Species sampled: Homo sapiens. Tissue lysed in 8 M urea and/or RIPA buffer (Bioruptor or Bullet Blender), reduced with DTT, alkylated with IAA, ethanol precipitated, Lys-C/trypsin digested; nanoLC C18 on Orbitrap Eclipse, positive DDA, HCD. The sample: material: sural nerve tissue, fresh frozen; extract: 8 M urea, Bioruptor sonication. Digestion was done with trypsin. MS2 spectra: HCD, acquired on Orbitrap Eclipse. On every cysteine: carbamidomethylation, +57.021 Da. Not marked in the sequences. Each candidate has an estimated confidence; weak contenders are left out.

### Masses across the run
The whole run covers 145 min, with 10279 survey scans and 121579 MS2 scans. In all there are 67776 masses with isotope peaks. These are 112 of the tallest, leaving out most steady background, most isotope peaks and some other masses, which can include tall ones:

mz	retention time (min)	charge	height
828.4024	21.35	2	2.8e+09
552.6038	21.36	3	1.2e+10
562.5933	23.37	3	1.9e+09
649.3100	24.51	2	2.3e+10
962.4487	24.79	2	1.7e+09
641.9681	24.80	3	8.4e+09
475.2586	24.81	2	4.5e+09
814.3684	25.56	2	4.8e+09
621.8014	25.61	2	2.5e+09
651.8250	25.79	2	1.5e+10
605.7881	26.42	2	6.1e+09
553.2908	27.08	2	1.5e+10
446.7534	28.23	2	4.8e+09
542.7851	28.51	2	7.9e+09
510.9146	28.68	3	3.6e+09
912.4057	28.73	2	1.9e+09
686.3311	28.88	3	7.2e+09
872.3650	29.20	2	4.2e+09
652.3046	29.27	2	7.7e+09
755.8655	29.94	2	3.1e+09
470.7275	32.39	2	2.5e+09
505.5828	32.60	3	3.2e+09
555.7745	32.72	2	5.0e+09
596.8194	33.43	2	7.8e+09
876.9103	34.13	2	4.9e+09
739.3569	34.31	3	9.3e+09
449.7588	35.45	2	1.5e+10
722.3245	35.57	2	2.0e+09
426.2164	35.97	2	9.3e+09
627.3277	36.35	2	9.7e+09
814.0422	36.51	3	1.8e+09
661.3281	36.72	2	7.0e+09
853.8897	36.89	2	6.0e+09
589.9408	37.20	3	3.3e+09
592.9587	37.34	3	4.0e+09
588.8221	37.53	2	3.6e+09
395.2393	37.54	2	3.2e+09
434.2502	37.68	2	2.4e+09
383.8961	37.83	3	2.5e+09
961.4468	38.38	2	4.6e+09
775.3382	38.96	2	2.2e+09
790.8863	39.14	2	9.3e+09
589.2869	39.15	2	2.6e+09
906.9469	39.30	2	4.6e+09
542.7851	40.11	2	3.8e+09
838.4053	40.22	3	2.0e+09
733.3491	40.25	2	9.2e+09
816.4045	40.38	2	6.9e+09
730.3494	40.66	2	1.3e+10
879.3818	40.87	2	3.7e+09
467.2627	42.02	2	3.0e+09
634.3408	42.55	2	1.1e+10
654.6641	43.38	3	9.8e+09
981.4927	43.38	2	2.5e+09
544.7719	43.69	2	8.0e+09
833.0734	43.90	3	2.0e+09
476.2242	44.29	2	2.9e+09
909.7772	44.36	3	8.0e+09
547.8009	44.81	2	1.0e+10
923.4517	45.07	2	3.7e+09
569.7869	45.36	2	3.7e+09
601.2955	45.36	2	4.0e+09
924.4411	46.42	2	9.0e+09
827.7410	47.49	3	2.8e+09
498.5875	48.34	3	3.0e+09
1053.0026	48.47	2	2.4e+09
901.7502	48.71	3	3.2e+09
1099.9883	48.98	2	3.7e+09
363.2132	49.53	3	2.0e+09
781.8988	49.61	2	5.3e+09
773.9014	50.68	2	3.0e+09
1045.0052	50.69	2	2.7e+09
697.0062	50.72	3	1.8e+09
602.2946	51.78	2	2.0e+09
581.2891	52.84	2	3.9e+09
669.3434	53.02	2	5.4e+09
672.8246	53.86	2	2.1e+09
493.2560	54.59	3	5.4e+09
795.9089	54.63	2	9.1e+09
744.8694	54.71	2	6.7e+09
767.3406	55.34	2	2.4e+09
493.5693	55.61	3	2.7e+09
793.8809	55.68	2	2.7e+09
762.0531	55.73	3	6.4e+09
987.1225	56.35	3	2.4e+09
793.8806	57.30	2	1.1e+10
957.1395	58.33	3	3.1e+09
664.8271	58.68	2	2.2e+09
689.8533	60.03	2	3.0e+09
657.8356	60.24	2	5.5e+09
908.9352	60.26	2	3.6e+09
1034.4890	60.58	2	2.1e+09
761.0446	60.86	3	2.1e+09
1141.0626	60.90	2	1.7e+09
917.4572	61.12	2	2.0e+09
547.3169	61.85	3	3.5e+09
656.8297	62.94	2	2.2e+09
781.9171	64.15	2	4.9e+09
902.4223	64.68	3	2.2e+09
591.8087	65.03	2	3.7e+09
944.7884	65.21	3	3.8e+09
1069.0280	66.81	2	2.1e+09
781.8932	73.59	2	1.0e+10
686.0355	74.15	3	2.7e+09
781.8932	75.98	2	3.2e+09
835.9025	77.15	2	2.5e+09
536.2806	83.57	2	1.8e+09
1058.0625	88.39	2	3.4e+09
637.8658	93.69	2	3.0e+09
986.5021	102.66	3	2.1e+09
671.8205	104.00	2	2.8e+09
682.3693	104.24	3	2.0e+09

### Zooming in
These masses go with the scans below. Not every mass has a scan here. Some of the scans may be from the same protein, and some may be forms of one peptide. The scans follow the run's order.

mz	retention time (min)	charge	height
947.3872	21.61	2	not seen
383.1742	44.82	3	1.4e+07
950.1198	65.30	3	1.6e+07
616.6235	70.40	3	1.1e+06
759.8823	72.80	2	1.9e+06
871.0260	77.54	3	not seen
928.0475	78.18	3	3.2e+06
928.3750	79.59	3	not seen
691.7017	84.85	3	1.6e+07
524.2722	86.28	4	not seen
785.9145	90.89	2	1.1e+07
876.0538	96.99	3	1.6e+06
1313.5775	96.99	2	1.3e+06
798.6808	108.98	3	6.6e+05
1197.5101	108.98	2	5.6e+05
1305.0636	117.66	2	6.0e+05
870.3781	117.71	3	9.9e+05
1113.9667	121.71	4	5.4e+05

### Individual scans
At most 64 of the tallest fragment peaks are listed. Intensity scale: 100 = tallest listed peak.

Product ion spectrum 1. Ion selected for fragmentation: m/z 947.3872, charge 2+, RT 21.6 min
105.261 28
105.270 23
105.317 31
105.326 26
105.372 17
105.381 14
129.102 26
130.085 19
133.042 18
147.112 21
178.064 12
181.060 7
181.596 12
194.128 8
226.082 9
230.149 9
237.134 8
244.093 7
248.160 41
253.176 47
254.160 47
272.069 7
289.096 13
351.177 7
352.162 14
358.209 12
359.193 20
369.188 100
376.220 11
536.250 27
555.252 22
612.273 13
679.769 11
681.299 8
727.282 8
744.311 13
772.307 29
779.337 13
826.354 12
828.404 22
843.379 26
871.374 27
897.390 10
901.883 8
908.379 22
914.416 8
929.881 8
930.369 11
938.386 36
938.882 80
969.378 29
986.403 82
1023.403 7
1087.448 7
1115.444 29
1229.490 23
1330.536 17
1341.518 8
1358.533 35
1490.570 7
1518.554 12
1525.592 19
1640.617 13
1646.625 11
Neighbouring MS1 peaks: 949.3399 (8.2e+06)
Possible peptides:
#1 RPDGEGCVDENECQTK | secure, 99%
Source protein: Fibrillin-1 (FBN1, P35555)
Annotated peaks:
| m/z | ion |
|---|---|
| 147.112 | y1 |
| 248.160 | y2 |
| 376.220 | y3 |
| 536.250 | y4 |
| 779.337 | y6 |
| 908.379 | y7 |
| 1023.403 | y8 |
| 1525.592 | y13 |
| 1640.617 | y14 |
| 254.160 | b2 |
| 369.188 | b3 |
| 555.252 | b5 |
| 612.273 | b6 |
| 772.307 | b7 |
| 871.374 | b8 |
| 986.403 | b9 |
| 1115.444 | b10 |
| 1229.490 | b11 |
| 1358.533 | b12 |
| 679.769 | b12++ |
| 1518.554 | b13 |
| 1646.625 | b14 |
| 129.102 | y1-H2O |
| 130.085 | y1-NH3 |
| 230.149 | y2-H2O |
| 358.209 | y3-H2O |
| 359.193 | y3-NH3 |
| 237.134 | b2-NH3 |
| 351.177 | b3-H2O |
| 352.162 | b3-NH3 |
| 969.378 | b9-NH3 |
| 1341.518 | b12-NH3 |
| 744.311 | a7 |
| 843.379 | a8 |
| 1087.448 | a10 |
| 1330.536 | a12 |
| 1490.570 | a13 |
| 938.386 | precursor-H2O++ |
| 938.882 | precursor-NH3++ |
| 226.082 | int(EN-H2O) |
| 244.093 | int(EN) |
| 289.096 | int(CQ) |
| 133.042 | Imm-C(cam) |

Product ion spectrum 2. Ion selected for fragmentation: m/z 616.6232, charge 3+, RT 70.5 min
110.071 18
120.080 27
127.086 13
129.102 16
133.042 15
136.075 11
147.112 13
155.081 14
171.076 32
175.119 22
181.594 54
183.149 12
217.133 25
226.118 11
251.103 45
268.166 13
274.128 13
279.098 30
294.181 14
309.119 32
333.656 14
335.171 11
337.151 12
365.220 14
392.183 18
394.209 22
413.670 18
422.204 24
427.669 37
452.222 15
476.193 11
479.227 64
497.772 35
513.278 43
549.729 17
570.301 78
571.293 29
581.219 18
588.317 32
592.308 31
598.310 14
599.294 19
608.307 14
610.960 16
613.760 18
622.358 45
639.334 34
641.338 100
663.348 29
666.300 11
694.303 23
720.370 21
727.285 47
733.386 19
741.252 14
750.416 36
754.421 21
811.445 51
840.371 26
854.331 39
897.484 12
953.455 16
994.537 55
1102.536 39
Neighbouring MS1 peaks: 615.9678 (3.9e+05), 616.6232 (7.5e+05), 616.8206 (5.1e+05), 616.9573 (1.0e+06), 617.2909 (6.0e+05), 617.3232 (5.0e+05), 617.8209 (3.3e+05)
Possible peptides:
#1 GPHCEICPFQGTVAFK | secure, 99%
Source protein: Fibrillin-1 (FBN1, P35555)
Annotated peaks:
| m/z | ion |
|---|---|
| 147.112 | y1 |
| 294.181 | y2 |
| 365.220 | y3 |
| 622.358 | y6 |
| 750.416 | y7 |
| 897.484 | y8 |
| 994.537 | y9 |
| 497.772 | y9++ |
| 155.081 | b2 |
| 581.219 | b5 |
| 694.303 | b6 |
| 854.331 | b7 |
| 427.669 | b7++ |
| 476.193 | b8++ |
| 549.729 | b9++ |
| 613.760 | b10++ |
| 129.102 | y1-H2O |
| 733.386 | y7-NH3 |
| 274.128 | b3-H2O |
| 127.086 | a2 |
| 666.300 | a6 |
| 110.071 | Imm-H |
| 120.080 | Imm-F |
| 133.042 | Imm-C(cam) |

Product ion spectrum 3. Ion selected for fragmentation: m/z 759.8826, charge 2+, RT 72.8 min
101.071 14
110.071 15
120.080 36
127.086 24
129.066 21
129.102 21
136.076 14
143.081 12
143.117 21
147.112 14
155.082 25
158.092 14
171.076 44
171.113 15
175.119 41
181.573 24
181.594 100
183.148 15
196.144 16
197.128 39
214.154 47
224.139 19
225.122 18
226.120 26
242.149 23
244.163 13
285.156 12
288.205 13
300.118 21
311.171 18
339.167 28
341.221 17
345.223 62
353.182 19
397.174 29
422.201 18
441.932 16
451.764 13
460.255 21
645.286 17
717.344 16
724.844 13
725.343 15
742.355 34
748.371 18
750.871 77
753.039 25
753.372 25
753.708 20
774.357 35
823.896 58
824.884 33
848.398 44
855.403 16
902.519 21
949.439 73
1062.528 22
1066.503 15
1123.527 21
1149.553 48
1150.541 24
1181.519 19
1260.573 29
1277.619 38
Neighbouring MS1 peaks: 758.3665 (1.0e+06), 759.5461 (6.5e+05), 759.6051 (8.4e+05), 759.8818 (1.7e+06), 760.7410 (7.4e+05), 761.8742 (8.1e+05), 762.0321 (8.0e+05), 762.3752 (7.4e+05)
Possible peptides:
#1 QIQSLTCEVDGLR | secure, 99%
Source protein: Peripherin (PRPH, P41219)
Annotated peaks:
| m/z | ion |
|---|---|
| 175.119 | y1 |
| 288.205 | y2 |
| 345.223 | y3 |
| 460.255 | y4 |
| 848.398 | y7 |
| 949.439 | y8 |
| 1062.528 | y9 |
| 1149.553 | y10 |
| 1277.619 | y11 |
| 242.149 | b2 |
| 158.092 | y1-NH3 |
| 1260.573 | y11-NH3 |
| 224.139 | b2-H2O |
| 225.122 | b2-NH3 |
| 353.182 | b3-NH3 |
| 101.071 | a1 |
| 214.154 | a2 |
| 750.871 | precursor-H2O++ |

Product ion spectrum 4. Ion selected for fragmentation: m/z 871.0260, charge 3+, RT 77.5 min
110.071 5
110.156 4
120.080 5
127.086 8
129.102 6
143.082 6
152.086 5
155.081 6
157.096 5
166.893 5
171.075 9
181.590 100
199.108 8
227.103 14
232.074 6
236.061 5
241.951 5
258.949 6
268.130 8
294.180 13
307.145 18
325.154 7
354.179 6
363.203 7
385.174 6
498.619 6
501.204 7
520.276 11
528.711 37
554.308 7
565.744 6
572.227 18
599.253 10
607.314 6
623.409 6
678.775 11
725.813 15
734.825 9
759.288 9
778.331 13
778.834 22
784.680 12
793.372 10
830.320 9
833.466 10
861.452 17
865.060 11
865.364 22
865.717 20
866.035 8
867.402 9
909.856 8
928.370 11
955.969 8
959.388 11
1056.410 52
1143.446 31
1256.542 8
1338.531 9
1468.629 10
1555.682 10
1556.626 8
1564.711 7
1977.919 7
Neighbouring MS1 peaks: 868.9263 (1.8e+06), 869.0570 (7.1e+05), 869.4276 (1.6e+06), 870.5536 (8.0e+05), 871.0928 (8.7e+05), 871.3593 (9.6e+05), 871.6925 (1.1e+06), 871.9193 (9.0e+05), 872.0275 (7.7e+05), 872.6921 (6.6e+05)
Possible peptides:
#1 PEPPVSGEMDDNSLSPEACYECK | secure, 99%
Source protein: Fibrillin-1 (FBN1, P35555)
Annotated peaks:
| m/z | ion |
|---|---|
| 307.145 | y2 |
| 599.253 | y4 |
| 759.288 | y5 |
| 830.320 | y6 |
| 1056.410 | y8 |
| 528.711 | y8++ |
| 1143.446 | y9 |
| 572.227 | y9++ |
| 1256.542 | y10 |
| 909.856 | y15++ |
| 227.103 | b2 |
| 520.276 | b5 |
| 607.314 | b6 |
| 793.372 | b8 |
| 1468.629 | b14 |
| 1555.682 | b15 |
| 129.102 | y1-H2O |
| 1338.531 | b13-NH3 |
| 199.108 | a2 |
| 865.364 | precursor-NH3+++ |
| 294.180 | int(PPV) |
| 385.174 | int(SPEA) |

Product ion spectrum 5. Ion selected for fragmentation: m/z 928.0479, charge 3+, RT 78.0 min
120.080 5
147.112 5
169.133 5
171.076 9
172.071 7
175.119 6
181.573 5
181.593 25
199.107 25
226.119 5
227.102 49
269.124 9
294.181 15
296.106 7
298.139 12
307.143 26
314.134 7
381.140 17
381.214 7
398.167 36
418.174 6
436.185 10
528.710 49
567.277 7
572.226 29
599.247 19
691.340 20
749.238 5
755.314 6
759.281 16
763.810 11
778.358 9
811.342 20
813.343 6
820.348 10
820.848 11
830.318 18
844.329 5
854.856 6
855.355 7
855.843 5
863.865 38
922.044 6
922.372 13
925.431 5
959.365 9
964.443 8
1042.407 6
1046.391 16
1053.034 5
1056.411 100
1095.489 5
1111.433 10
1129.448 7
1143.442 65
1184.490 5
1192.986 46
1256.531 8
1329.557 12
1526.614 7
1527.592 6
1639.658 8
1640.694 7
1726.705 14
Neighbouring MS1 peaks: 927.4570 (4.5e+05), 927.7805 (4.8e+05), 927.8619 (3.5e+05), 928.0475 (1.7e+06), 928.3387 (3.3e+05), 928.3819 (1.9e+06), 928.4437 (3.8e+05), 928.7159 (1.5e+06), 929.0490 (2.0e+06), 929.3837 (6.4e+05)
Against scan 4, the neutral mass is about 171.07 Da heavier. Recurring here: that scan's y4, y5, y6, y8, y8++, y9, y9++ and y10. Moved by the same mass: that scan's b2 to 398.167 (b4 here), b5 to 691.340 (b7 here), b8 to 964.443 (b10 here).
Possible peptides:
#1 GNPEPPVSGEMDDNSLSPEACYECK | secure, 99%
Source protein: Fibrillin-1 (FBN1, P35555)
Annotated peaks:
| m/z | ion |
|---|---|
| 147.112 | y1 |
| 307.143 | y2 |
| 436.185 | y3 |
| 599.247 | y4 |
| 759.281 | y5 |
| 830.318 | y6 |
| 959.365 | y7 |
| 1056.411 | y8 |
| 528.710 | y8++ |
| 1143.442 | y9 |
| 572.226 | y9++ |
| 1256.531 | y10 |
| 844.329 | y14++ |
| 1046.391 | y18++ |
| 1192.986 | y21++ |
| 172.071 | b2 |
| 269.124 | b3 |
| 398.167 | b4 |
| 691.340 | b7 |
| 964.443 | b10 |
| 1095.489 | b11 |
| 1526.614 | b15 |
| 1726.705 | b17 |
| 418.174 | y3-H2O |
| 1184.490 | y21-NH3++ |
| 381.140 | b4-NH3 |
| 922.044 | precursor-H2O+++ |
| 922.372 | precursor-NH3+++ |
| 199.107 | int(PE-CO) |
| 227.102 | int(PE) |
| 294.181 | int(PPV) |
| 298.139 | int(PEA) |
| 314.134 | int(SPE) |
| 381.214 | int(PPVS) |
| 567.277 | int(PPVSGE) |

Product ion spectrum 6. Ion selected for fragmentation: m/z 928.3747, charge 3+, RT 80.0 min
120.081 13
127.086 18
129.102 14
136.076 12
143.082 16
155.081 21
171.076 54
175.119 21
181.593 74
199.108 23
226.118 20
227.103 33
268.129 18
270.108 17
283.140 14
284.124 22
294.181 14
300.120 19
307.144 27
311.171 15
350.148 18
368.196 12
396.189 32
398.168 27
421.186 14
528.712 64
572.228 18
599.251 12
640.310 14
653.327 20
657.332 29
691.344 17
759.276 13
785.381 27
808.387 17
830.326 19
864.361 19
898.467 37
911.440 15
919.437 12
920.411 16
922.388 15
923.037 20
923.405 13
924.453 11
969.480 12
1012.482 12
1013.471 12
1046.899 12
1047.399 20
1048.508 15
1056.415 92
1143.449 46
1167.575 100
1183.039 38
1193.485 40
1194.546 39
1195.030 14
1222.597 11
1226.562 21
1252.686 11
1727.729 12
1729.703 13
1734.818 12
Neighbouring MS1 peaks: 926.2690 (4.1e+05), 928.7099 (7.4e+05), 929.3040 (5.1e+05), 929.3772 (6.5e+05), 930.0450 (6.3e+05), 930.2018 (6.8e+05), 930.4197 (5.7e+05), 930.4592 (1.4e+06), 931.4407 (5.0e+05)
Compared with scan 5, this peptide measures about 0.98 Da heavier. Shared peaks include that scan's y2, y4, y5, y6, y8, y8++, y9 and y9++. Moved by the same mass, divided by the ion's charge: scan 5's y18++ to 1046.899, y21++ to 1193.485.
Possible peptides:
#1 GNPEPPVSGEMDDN[+0.9840]SLSPEACYECK | favoured, 80%
Source protein: Fibrillin-1 (FBN1, P35555), if the peptide is right
Annotated peaks:
| m/z | ion |
|---|---|
| 307.144 | y2 |
| 599.251 | y4 |
| 759.276 | y5 |
| 830.326 | y6 |
| 1056.415 | y8 |
| 528.712 | y8++ |
| 1143.449 | y9 |
| 572.228 | y9++ |
| 1046.899 | y18++ |
| 1193.485 | y21++ |
| 398.168 | b4 |
| 691.344 | b7 |
| 129.102 | y1-H2O |
| 294.181 | int(PPV) |
| 136.076 | Imm-Y |
| 1047.399 | y18++ isotope |

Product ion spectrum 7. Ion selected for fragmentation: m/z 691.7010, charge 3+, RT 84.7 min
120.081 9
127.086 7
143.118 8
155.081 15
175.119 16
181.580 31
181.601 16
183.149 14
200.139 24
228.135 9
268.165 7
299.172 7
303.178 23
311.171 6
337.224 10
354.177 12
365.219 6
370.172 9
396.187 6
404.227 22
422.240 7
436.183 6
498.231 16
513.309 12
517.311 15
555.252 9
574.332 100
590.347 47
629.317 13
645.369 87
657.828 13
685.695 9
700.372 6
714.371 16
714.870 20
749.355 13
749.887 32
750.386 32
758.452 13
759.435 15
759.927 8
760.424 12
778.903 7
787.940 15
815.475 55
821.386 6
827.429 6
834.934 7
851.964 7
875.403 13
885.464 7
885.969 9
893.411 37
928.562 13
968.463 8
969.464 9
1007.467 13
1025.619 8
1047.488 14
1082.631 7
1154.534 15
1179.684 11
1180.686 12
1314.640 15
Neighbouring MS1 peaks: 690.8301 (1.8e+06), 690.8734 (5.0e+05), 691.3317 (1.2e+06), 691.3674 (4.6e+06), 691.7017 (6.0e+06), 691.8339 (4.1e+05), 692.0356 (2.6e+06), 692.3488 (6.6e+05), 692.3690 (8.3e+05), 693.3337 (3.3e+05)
Possible peptides:
#1 DPRNATSVCIATVIGITGAR with an M+1 precursor | uncertain, 45%
#2 DPRN[+0.9840]ATSVCIATVIGITGAR | outside chance, 10%
The extra dalton could be deamidation or an isotope peak.
Source protein: Sex comb on midleg-like protein 2 (SCML2, Q9UQR0), if the peptide is right
Annotated peaks under the best match:
| m/z | ion |
|---|---|
| 175.119 | y1 |
| 303.178 | y3 |
| 404.227 | y4 |
| 517.311 | y5 |
| 574.332 | y6 |
| 759.927 | y15++ |
| 749.887 | b14++ |
| 834.934 | b16++ |
| 885.464 | b17++ |
| 685.695 | precursor-NH3+++ |
| 750.386 | b14++ isotope |
| 760.424 | y15++ isotope |
| 885.969 | b17++ isotope |

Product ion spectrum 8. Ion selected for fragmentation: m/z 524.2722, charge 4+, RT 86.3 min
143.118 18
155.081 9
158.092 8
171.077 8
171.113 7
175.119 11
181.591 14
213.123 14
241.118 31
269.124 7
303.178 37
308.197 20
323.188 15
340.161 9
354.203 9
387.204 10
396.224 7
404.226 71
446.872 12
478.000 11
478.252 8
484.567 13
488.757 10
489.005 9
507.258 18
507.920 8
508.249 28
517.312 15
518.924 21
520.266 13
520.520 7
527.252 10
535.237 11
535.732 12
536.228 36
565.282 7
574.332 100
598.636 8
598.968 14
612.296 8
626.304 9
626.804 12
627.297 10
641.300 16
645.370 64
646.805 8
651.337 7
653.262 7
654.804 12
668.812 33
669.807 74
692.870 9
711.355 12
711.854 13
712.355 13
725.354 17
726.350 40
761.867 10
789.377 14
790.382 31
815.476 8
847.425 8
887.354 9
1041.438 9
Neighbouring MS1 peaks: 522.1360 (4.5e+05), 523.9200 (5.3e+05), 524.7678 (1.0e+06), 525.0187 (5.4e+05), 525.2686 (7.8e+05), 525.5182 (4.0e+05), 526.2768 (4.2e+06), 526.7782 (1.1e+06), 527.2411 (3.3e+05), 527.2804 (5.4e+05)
Possible peptides:
#1 DPRNATSVCIATVIGITGAR + a sodium ion in place of a proton (+21.982 Da) (site open) | uncertain, 40%
Source protein: Sex comb on midleg-like protein 2 (SCML2, Q9UQR0), if the peptide is right
Annotated peaks:
| m/z | ion |
|---|---|
| 175.119 | y1 |
| 303.178 | y3 |
| 404.226 | y4 |
| 517.312 | y5 |
| 574.332 | y6 |
| 654.804 | b12++ |
| 158.092 | y1-NH3 |
| 387.204 | y4-NH3 |

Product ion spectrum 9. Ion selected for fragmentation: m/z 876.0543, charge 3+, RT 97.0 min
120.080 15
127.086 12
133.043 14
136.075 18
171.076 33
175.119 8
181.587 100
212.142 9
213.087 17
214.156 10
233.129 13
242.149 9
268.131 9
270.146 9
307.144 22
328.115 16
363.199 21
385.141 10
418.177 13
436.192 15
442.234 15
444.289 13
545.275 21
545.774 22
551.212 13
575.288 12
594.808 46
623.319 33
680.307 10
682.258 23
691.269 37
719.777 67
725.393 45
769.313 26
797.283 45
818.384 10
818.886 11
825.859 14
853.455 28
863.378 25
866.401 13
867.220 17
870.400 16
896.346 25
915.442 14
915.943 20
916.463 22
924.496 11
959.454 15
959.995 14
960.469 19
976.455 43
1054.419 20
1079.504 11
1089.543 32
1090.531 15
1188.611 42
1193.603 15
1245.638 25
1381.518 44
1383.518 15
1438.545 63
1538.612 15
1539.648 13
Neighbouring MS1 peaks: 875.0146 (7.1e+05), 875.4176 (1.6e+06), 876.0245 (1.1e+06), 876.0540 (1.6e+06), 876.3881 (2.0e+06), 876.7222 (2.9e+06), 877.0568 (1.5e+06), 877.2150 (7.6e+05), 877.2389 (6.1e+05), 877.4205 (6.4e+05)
Possible peptides:
#1 QICPYGSGIIVGPDDSAVDMDECK | secure, 98%
Source protein: Fibrillin-1 (FBN1, P35555)
Annotated peaks:
| m/z | ion |
|---|---|
| 307.144 | y2 |
| 436.192 | y3 |
| 551.212 | y4 |
| 682.258 | y5 |
| 797.283 | y6 |
| 896.346 | y7 |
| 1054.419 | y9 |
| 1381.518 | y12 |
| 691.269 | y12++ |
| 1438.545 | y13 |
| 719.777 | y13++ |
| 769.313 | y14++ |
| 825.859 | y15++ |
| 242.149 | b2 |
| 863.378 | b8 |
| 976.455 | b9 |
| 1089.543 | b10 |
| 1188.611 | b11 |
| 1245.638 | b12 |
| 418.177 | y3-H2O |
| 214.156 | a2 |
| 213.087 | int(PD) |
| 328.115 | int(PDD) |
| 575.288 | int(PYGSGI) |
| 133.043 | Imm-C(cam) |
| 136.075 | Imm-Y |

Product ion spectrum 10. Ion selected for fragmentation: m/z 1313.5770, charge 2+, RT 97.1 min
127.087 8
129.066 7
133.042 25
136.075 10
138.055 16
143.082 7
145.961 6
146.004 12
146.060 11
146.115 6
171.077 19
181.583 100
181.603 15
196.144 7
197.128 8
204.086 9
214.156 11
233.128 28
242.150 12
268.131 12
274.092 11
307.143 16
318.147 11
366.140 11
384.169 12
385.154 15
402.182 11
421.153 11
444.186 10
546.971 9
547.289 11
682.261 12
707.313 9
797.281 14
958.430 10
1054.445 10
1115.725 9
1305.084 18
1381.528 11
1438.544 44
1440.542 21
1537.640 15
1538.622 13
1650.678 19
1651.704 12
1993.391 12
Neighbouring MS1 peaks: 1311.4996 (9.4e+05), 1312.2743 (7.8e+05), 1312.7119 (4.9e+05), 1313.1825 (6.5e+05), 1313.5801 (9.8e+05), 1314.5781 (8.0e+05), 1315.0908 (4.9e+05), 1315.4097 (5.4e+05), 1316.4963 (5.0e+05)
The same neutral mass as scan 9, in a different charge state and at about the same time. Recurring here: scan 9's b2, y2, y5, y6, y12 and y13.
Possible peptides:
#1 QICPYGSGIIVGPDDSAVDMDECK | probable, 90%
Source protein: Fibrillin-1 (FBN1, P35555)
Annotated peaks:
| m/z | ion |
|---|---|
| 307.143 | y2 |
| 682.261 | y5 |
| 797.281 | y6 |
| 1381.528 | y12 |
| 1438.544 | y13 |
| 1537.640 | y14 |
| 1650.678 | y15 |
| 242.150 | b2 |
| 402.182 | b3 |
| 384.169 | b3-H2O |
| 385.154 | b3-NH3 |
| 958.430 | b9-H2O |
| 214.156 | a2 |
| 1305.084 | precursor-NH3++ |
| 318.147 | int(PYG) |
| 421.153 | int(CPY) |
| 133.042 | Imm-C(cam) |
| 136.075 | Imm-Y |

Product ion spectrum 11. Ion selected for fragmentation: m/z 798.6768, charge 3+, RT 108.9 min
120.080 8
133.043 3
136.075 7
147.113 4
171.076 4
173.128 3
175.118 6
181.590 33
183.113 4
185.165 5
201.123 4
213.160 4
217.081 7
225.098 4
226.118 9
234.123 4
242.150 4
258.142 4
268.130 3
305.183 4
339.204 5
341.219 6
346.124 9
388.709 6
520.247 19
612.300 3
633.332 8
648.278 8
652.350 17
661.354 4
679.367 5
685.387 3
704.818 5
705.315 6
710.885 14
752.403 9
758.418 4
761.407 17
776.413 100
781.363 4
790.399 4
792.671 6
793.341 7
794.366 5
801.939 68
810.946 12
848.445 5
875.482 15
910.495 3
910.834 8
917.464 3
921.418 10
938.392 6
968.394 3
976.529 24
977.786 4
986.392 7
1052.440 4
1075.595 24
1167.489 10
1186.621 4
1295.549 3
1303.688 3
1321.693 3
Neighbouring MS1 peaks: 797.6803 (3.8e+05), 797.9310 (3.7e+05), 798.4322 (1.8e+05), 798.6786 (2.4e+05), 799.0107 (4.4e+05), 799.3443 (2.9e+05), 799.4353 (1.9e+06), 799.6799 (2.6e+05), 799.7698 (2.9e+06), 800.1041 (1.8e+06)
Possible peptides:
#1 EGYCFTEVLQN[+0.9840]MCQIGSSNR | probable, 85%
Source protein: Fibrillin-1 (FBN1, P35555)
Annotated peaks:
| m/z | ion |
|---|---|
| 175.118 | y1 |
| 520.247 | y5 |
| 633.332 | y6 |
| 921.418 | y8 |
| 1167.489 | y10 |
| 1295.549 | y11 |
| 648.278 | y11++ |
| 704.818 | y12++ |
| 986.392 | b8 |
| 968.394 | b8-H2O |
| 792.671 | precursor-H2O+++ |
| 120.080 | Imm-F |
| 133.043 | Imm-C(cam) |
| 136.075 | Imm-Y |
| 705.315 | y12++ isotope |

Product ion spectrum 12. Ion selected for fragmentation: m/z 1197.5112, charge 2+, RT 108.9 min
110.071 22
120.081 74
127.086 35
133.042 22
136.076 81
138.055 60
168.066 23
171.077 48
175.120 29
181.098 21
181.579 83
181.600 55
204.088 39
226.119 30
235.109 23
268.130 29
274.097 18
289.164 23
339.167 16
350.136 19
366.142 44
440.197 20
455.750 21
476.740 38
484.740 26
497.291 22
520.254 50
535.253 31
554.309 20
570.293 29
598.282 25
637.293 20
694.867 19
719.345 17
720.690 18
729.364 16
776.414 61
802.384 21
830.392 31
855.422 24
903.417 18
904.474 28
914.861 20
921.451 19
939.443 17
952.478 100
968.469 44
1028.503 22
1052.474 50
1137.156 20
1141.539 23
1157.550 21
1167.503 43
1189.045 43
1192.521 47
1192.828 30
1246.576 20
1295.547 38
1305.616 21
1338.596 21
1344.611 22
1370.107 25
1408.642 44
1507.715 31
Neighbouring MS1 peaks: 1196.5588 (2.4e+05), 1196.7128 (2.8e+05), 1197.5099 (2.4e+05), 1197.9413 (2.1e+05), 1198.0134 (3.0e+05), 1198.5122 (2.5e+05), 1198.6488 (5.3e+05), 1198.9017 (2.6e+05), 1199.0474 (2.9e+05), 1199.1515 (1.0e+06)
The same neutral mass as scan 11, in a different charge state and at about the same time. Recurring here: that scan's y1, y5, y10 and y11.
Possible peptides:
#1 EGYCFTEVLQN[+0.9840]MCQIGSSNR | probable, 90%
Source protein: Fibrillin-1 (FBN1, P35555)
Annotated peaks:
| m/z | ion |
|---|---|
| 175.120 | y1 |
| 289.164 | y2 |
| 520.254 | y5 |
| 1052.474 | y9 |
| 1167.503 | y10 |
| 1295.547 | y11 |
| 1408.642 | y12 |
| 1507.715 | y13 |
| 350.136 | b3 |
| 903.417 | y8-H2O |
| 120.081 | Imm-F |
| 136.076 | Imm-Y |

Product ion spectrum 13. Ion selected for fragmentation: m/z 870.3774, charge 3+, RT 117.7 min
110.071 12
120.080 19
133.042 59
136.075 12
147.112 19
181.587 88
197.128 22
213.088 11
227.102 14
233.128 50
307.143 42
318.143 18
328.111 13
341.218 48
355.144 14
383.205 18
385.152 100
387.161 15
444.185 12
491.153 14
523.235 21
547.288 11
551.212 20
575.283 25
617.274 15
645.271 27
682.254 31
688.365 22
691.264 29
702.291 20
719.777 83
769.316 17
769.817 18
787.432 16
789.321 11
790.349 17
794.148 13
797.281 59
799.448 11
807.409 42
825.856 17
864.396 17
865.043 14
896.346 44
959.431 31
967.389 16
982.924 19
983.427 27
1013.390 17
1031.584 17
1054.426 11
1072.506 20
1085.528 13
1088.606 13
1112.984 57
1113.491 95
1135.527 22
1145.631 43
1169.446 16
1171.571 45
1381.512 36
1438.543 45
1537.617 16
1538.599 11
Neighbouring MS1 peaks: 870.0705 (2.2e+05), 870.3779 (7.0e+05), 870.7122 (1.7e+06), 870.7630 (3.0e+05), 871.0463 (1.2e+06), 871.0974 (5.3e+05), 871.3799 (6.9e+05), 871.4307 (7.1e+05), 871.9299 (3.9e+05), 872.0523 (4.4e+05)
Relative to scan 10, the neutral mass is about 17.03 Da lighter. Shared peaks include scan 10's y2, y5, y6, y12, y13 and y14. Moved by the same mass: scan 10's b3 to 385.152.
Possible peptides:
#1 [-17.0265]-QICPYGSGIIVGPDDSAVDMDECK | secure, 99%
Source protein: Fibrillin-1 (FBN1, P35555)
Annotated peaks:
| m/z | ion |
|---|---|
| 147.112 | y1 |
| 307.143 | y2 |
| 551.212 | y4 |
| 682.254 | y5 |
| 797.281 | y6 |
| 896.346 | y7 |
| 967.389 | y8 |
| 1054.426 | y9 |
| 1169.446 | y10 |
| 1381.512 | y12 |
| 691.264 | y12++ |
| 1438.543 | y13 |
| 719.777 | y13++ |
| 1537.617 | y14 |
| 769.316 | y14++ |
| 825.856 | y15++ |
| 982.924 | y19++ |
| 1112.984 | y21++ |
| 385.152 | b3 |
| 645.271 | b5 |
| 702.291 | b6 |
| 789.321 | b7 |
| 959.431 | b9 |
| 1072.506 | b10 |
| 1171.571 | b11 |
| 197.128 | a2 |
| 617.274 | a5 |
| 213.088 | int(PD) |
| 318.143 | int(PYG) |
| 328.111 | int(PDD) |
| 575.283 | int(PYGSGI) |
| 133.042 | Imm-C(cam) |
| 136.075 | Imm-Y |
| 769.817 | y14++ isotope |
| 983.427 | y19++ isotope |
| 1113.491 | y21++ isotope |

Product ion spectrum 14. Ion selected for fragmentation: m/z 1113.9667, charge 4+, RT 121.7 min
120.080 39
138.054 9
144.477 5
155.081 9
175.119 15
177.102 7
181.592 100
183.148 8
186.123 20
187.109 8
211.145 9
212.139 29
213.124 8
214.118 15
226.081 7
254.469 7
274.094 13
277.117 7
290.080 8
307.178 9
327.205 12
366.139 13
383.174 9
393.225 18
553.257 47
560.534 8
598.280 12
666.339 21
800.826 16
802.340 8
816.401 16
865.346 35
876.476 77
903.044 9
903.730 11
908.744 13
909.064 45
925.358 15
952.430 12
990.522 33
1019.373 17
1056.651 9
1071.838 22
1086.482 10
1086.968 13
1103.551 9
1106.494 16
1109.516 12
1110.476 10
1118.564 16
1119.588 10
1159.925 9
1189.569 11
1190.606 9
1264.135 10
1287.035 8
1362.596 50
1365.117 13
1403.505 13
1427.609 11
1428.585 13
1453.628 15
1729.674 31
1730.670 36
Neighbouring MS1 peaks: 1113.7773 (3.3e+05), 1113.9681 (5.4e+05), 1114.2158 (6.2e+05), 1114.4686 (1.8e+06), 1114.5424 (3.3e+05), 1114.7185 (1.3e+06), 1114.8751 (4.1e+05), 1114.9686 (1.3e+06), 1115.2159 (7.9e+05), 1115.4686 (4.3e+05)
Possible peptides:
#1 NVIGGFECTCEEGFEPGPMMTCEDINECAQNPLLCAFR | probable, 90%
Source protein: Fibrillin-1 (FBN1, P35555)
Annotated peaks:
| m/z | ion |
|---|---|
| 175.119 | y1 |
| 393.225 | y3 |
| 553.257 | y4 |
| 666.339 | y5 |
| 876.476 | y7 |
| 990.522 | y8 |
| 1118.564 | y9 |
| 1362.596 | y23++ |
| 214.118 | b2 |
| 327.205 | b3 |
| 1729.674 | b15 |
| 186.123 | a2 |
| 383.174 | int(PGPM) |
| 120.080 | Imm-F |
| 1730.670 | b15 isotope |

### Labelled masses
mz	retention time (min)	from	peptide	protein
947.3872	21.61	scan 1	RPDGEGCVDENECQTK	FBN1
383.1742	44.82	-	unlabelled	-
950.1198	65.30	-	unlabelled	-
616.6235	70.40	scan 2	GPHCEICPFQGTVAFK	FBN1
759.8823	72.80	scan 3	QIQSLTCEVDGLR	PRPH
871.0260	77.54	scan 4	PEPPVSGEMDDNSLSPEACYECK	FBN1
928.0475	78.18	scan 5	GNPEPPVSGEMDDNSLSPEACYECK	FBN1
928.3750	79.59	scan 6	GNPEPPVSGEMDDN[+0.9840]SLSPEACYECK (uncertain)	FBN1, if the peptide is right
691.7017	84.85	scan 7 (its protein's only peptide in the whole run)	DPRNATSVCIATVIGITGAR with an M+1 precursor (only a guess)	SCML2, if the peptide is right (rests on one peptide)
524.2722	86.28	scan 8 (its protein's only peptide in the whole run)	DPRNATSVCIATVIGITGAR with a sodium ion in place of a proton (+21.982 Da); the site is not settled (only a guess)	SCML2, if the peptide is right (rests on one peptide)
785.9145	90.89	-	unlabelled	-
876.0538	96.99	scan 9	QICPYGSGIIVGPDDSAVDMDECK	FBN1
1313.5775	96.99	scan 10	QICPYGSGIIVGPDDSAVDMDECK	FBN1
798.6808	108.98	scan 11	EGYCFTEVLQN[+0.9840]MCQIGSSNR	FBN1
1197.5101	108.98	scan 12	EGYCFTEVLQN[+0.9840]MCQIGSSNR	FBN1
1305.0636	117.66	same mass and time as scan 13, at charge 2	[-17.0265]-QICPYGSGIIVGPDDSAVDMDECK	FBN1
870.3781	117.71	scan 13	[-17.0265]-QICPYGSGIIVGPDDSAVDMDECK	FBN1
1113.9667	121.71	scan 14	NVIGGFECTCEEGFEPGPMMTCEDINECAQNPLLCAFR	FBN1

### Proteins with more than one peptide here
- Scans 1, 2, 4, 5, 9, 10, 11, 12, 13 and 14: 7 peptides of Fibrillin-1 (FBN1, P35555). These scans cover residues 2109-2132, 2183-2220, 2283-2298, 2336-2355, 2372-2387 and 2695-2719 of its 2871 residues. Scan 6 may belong here too.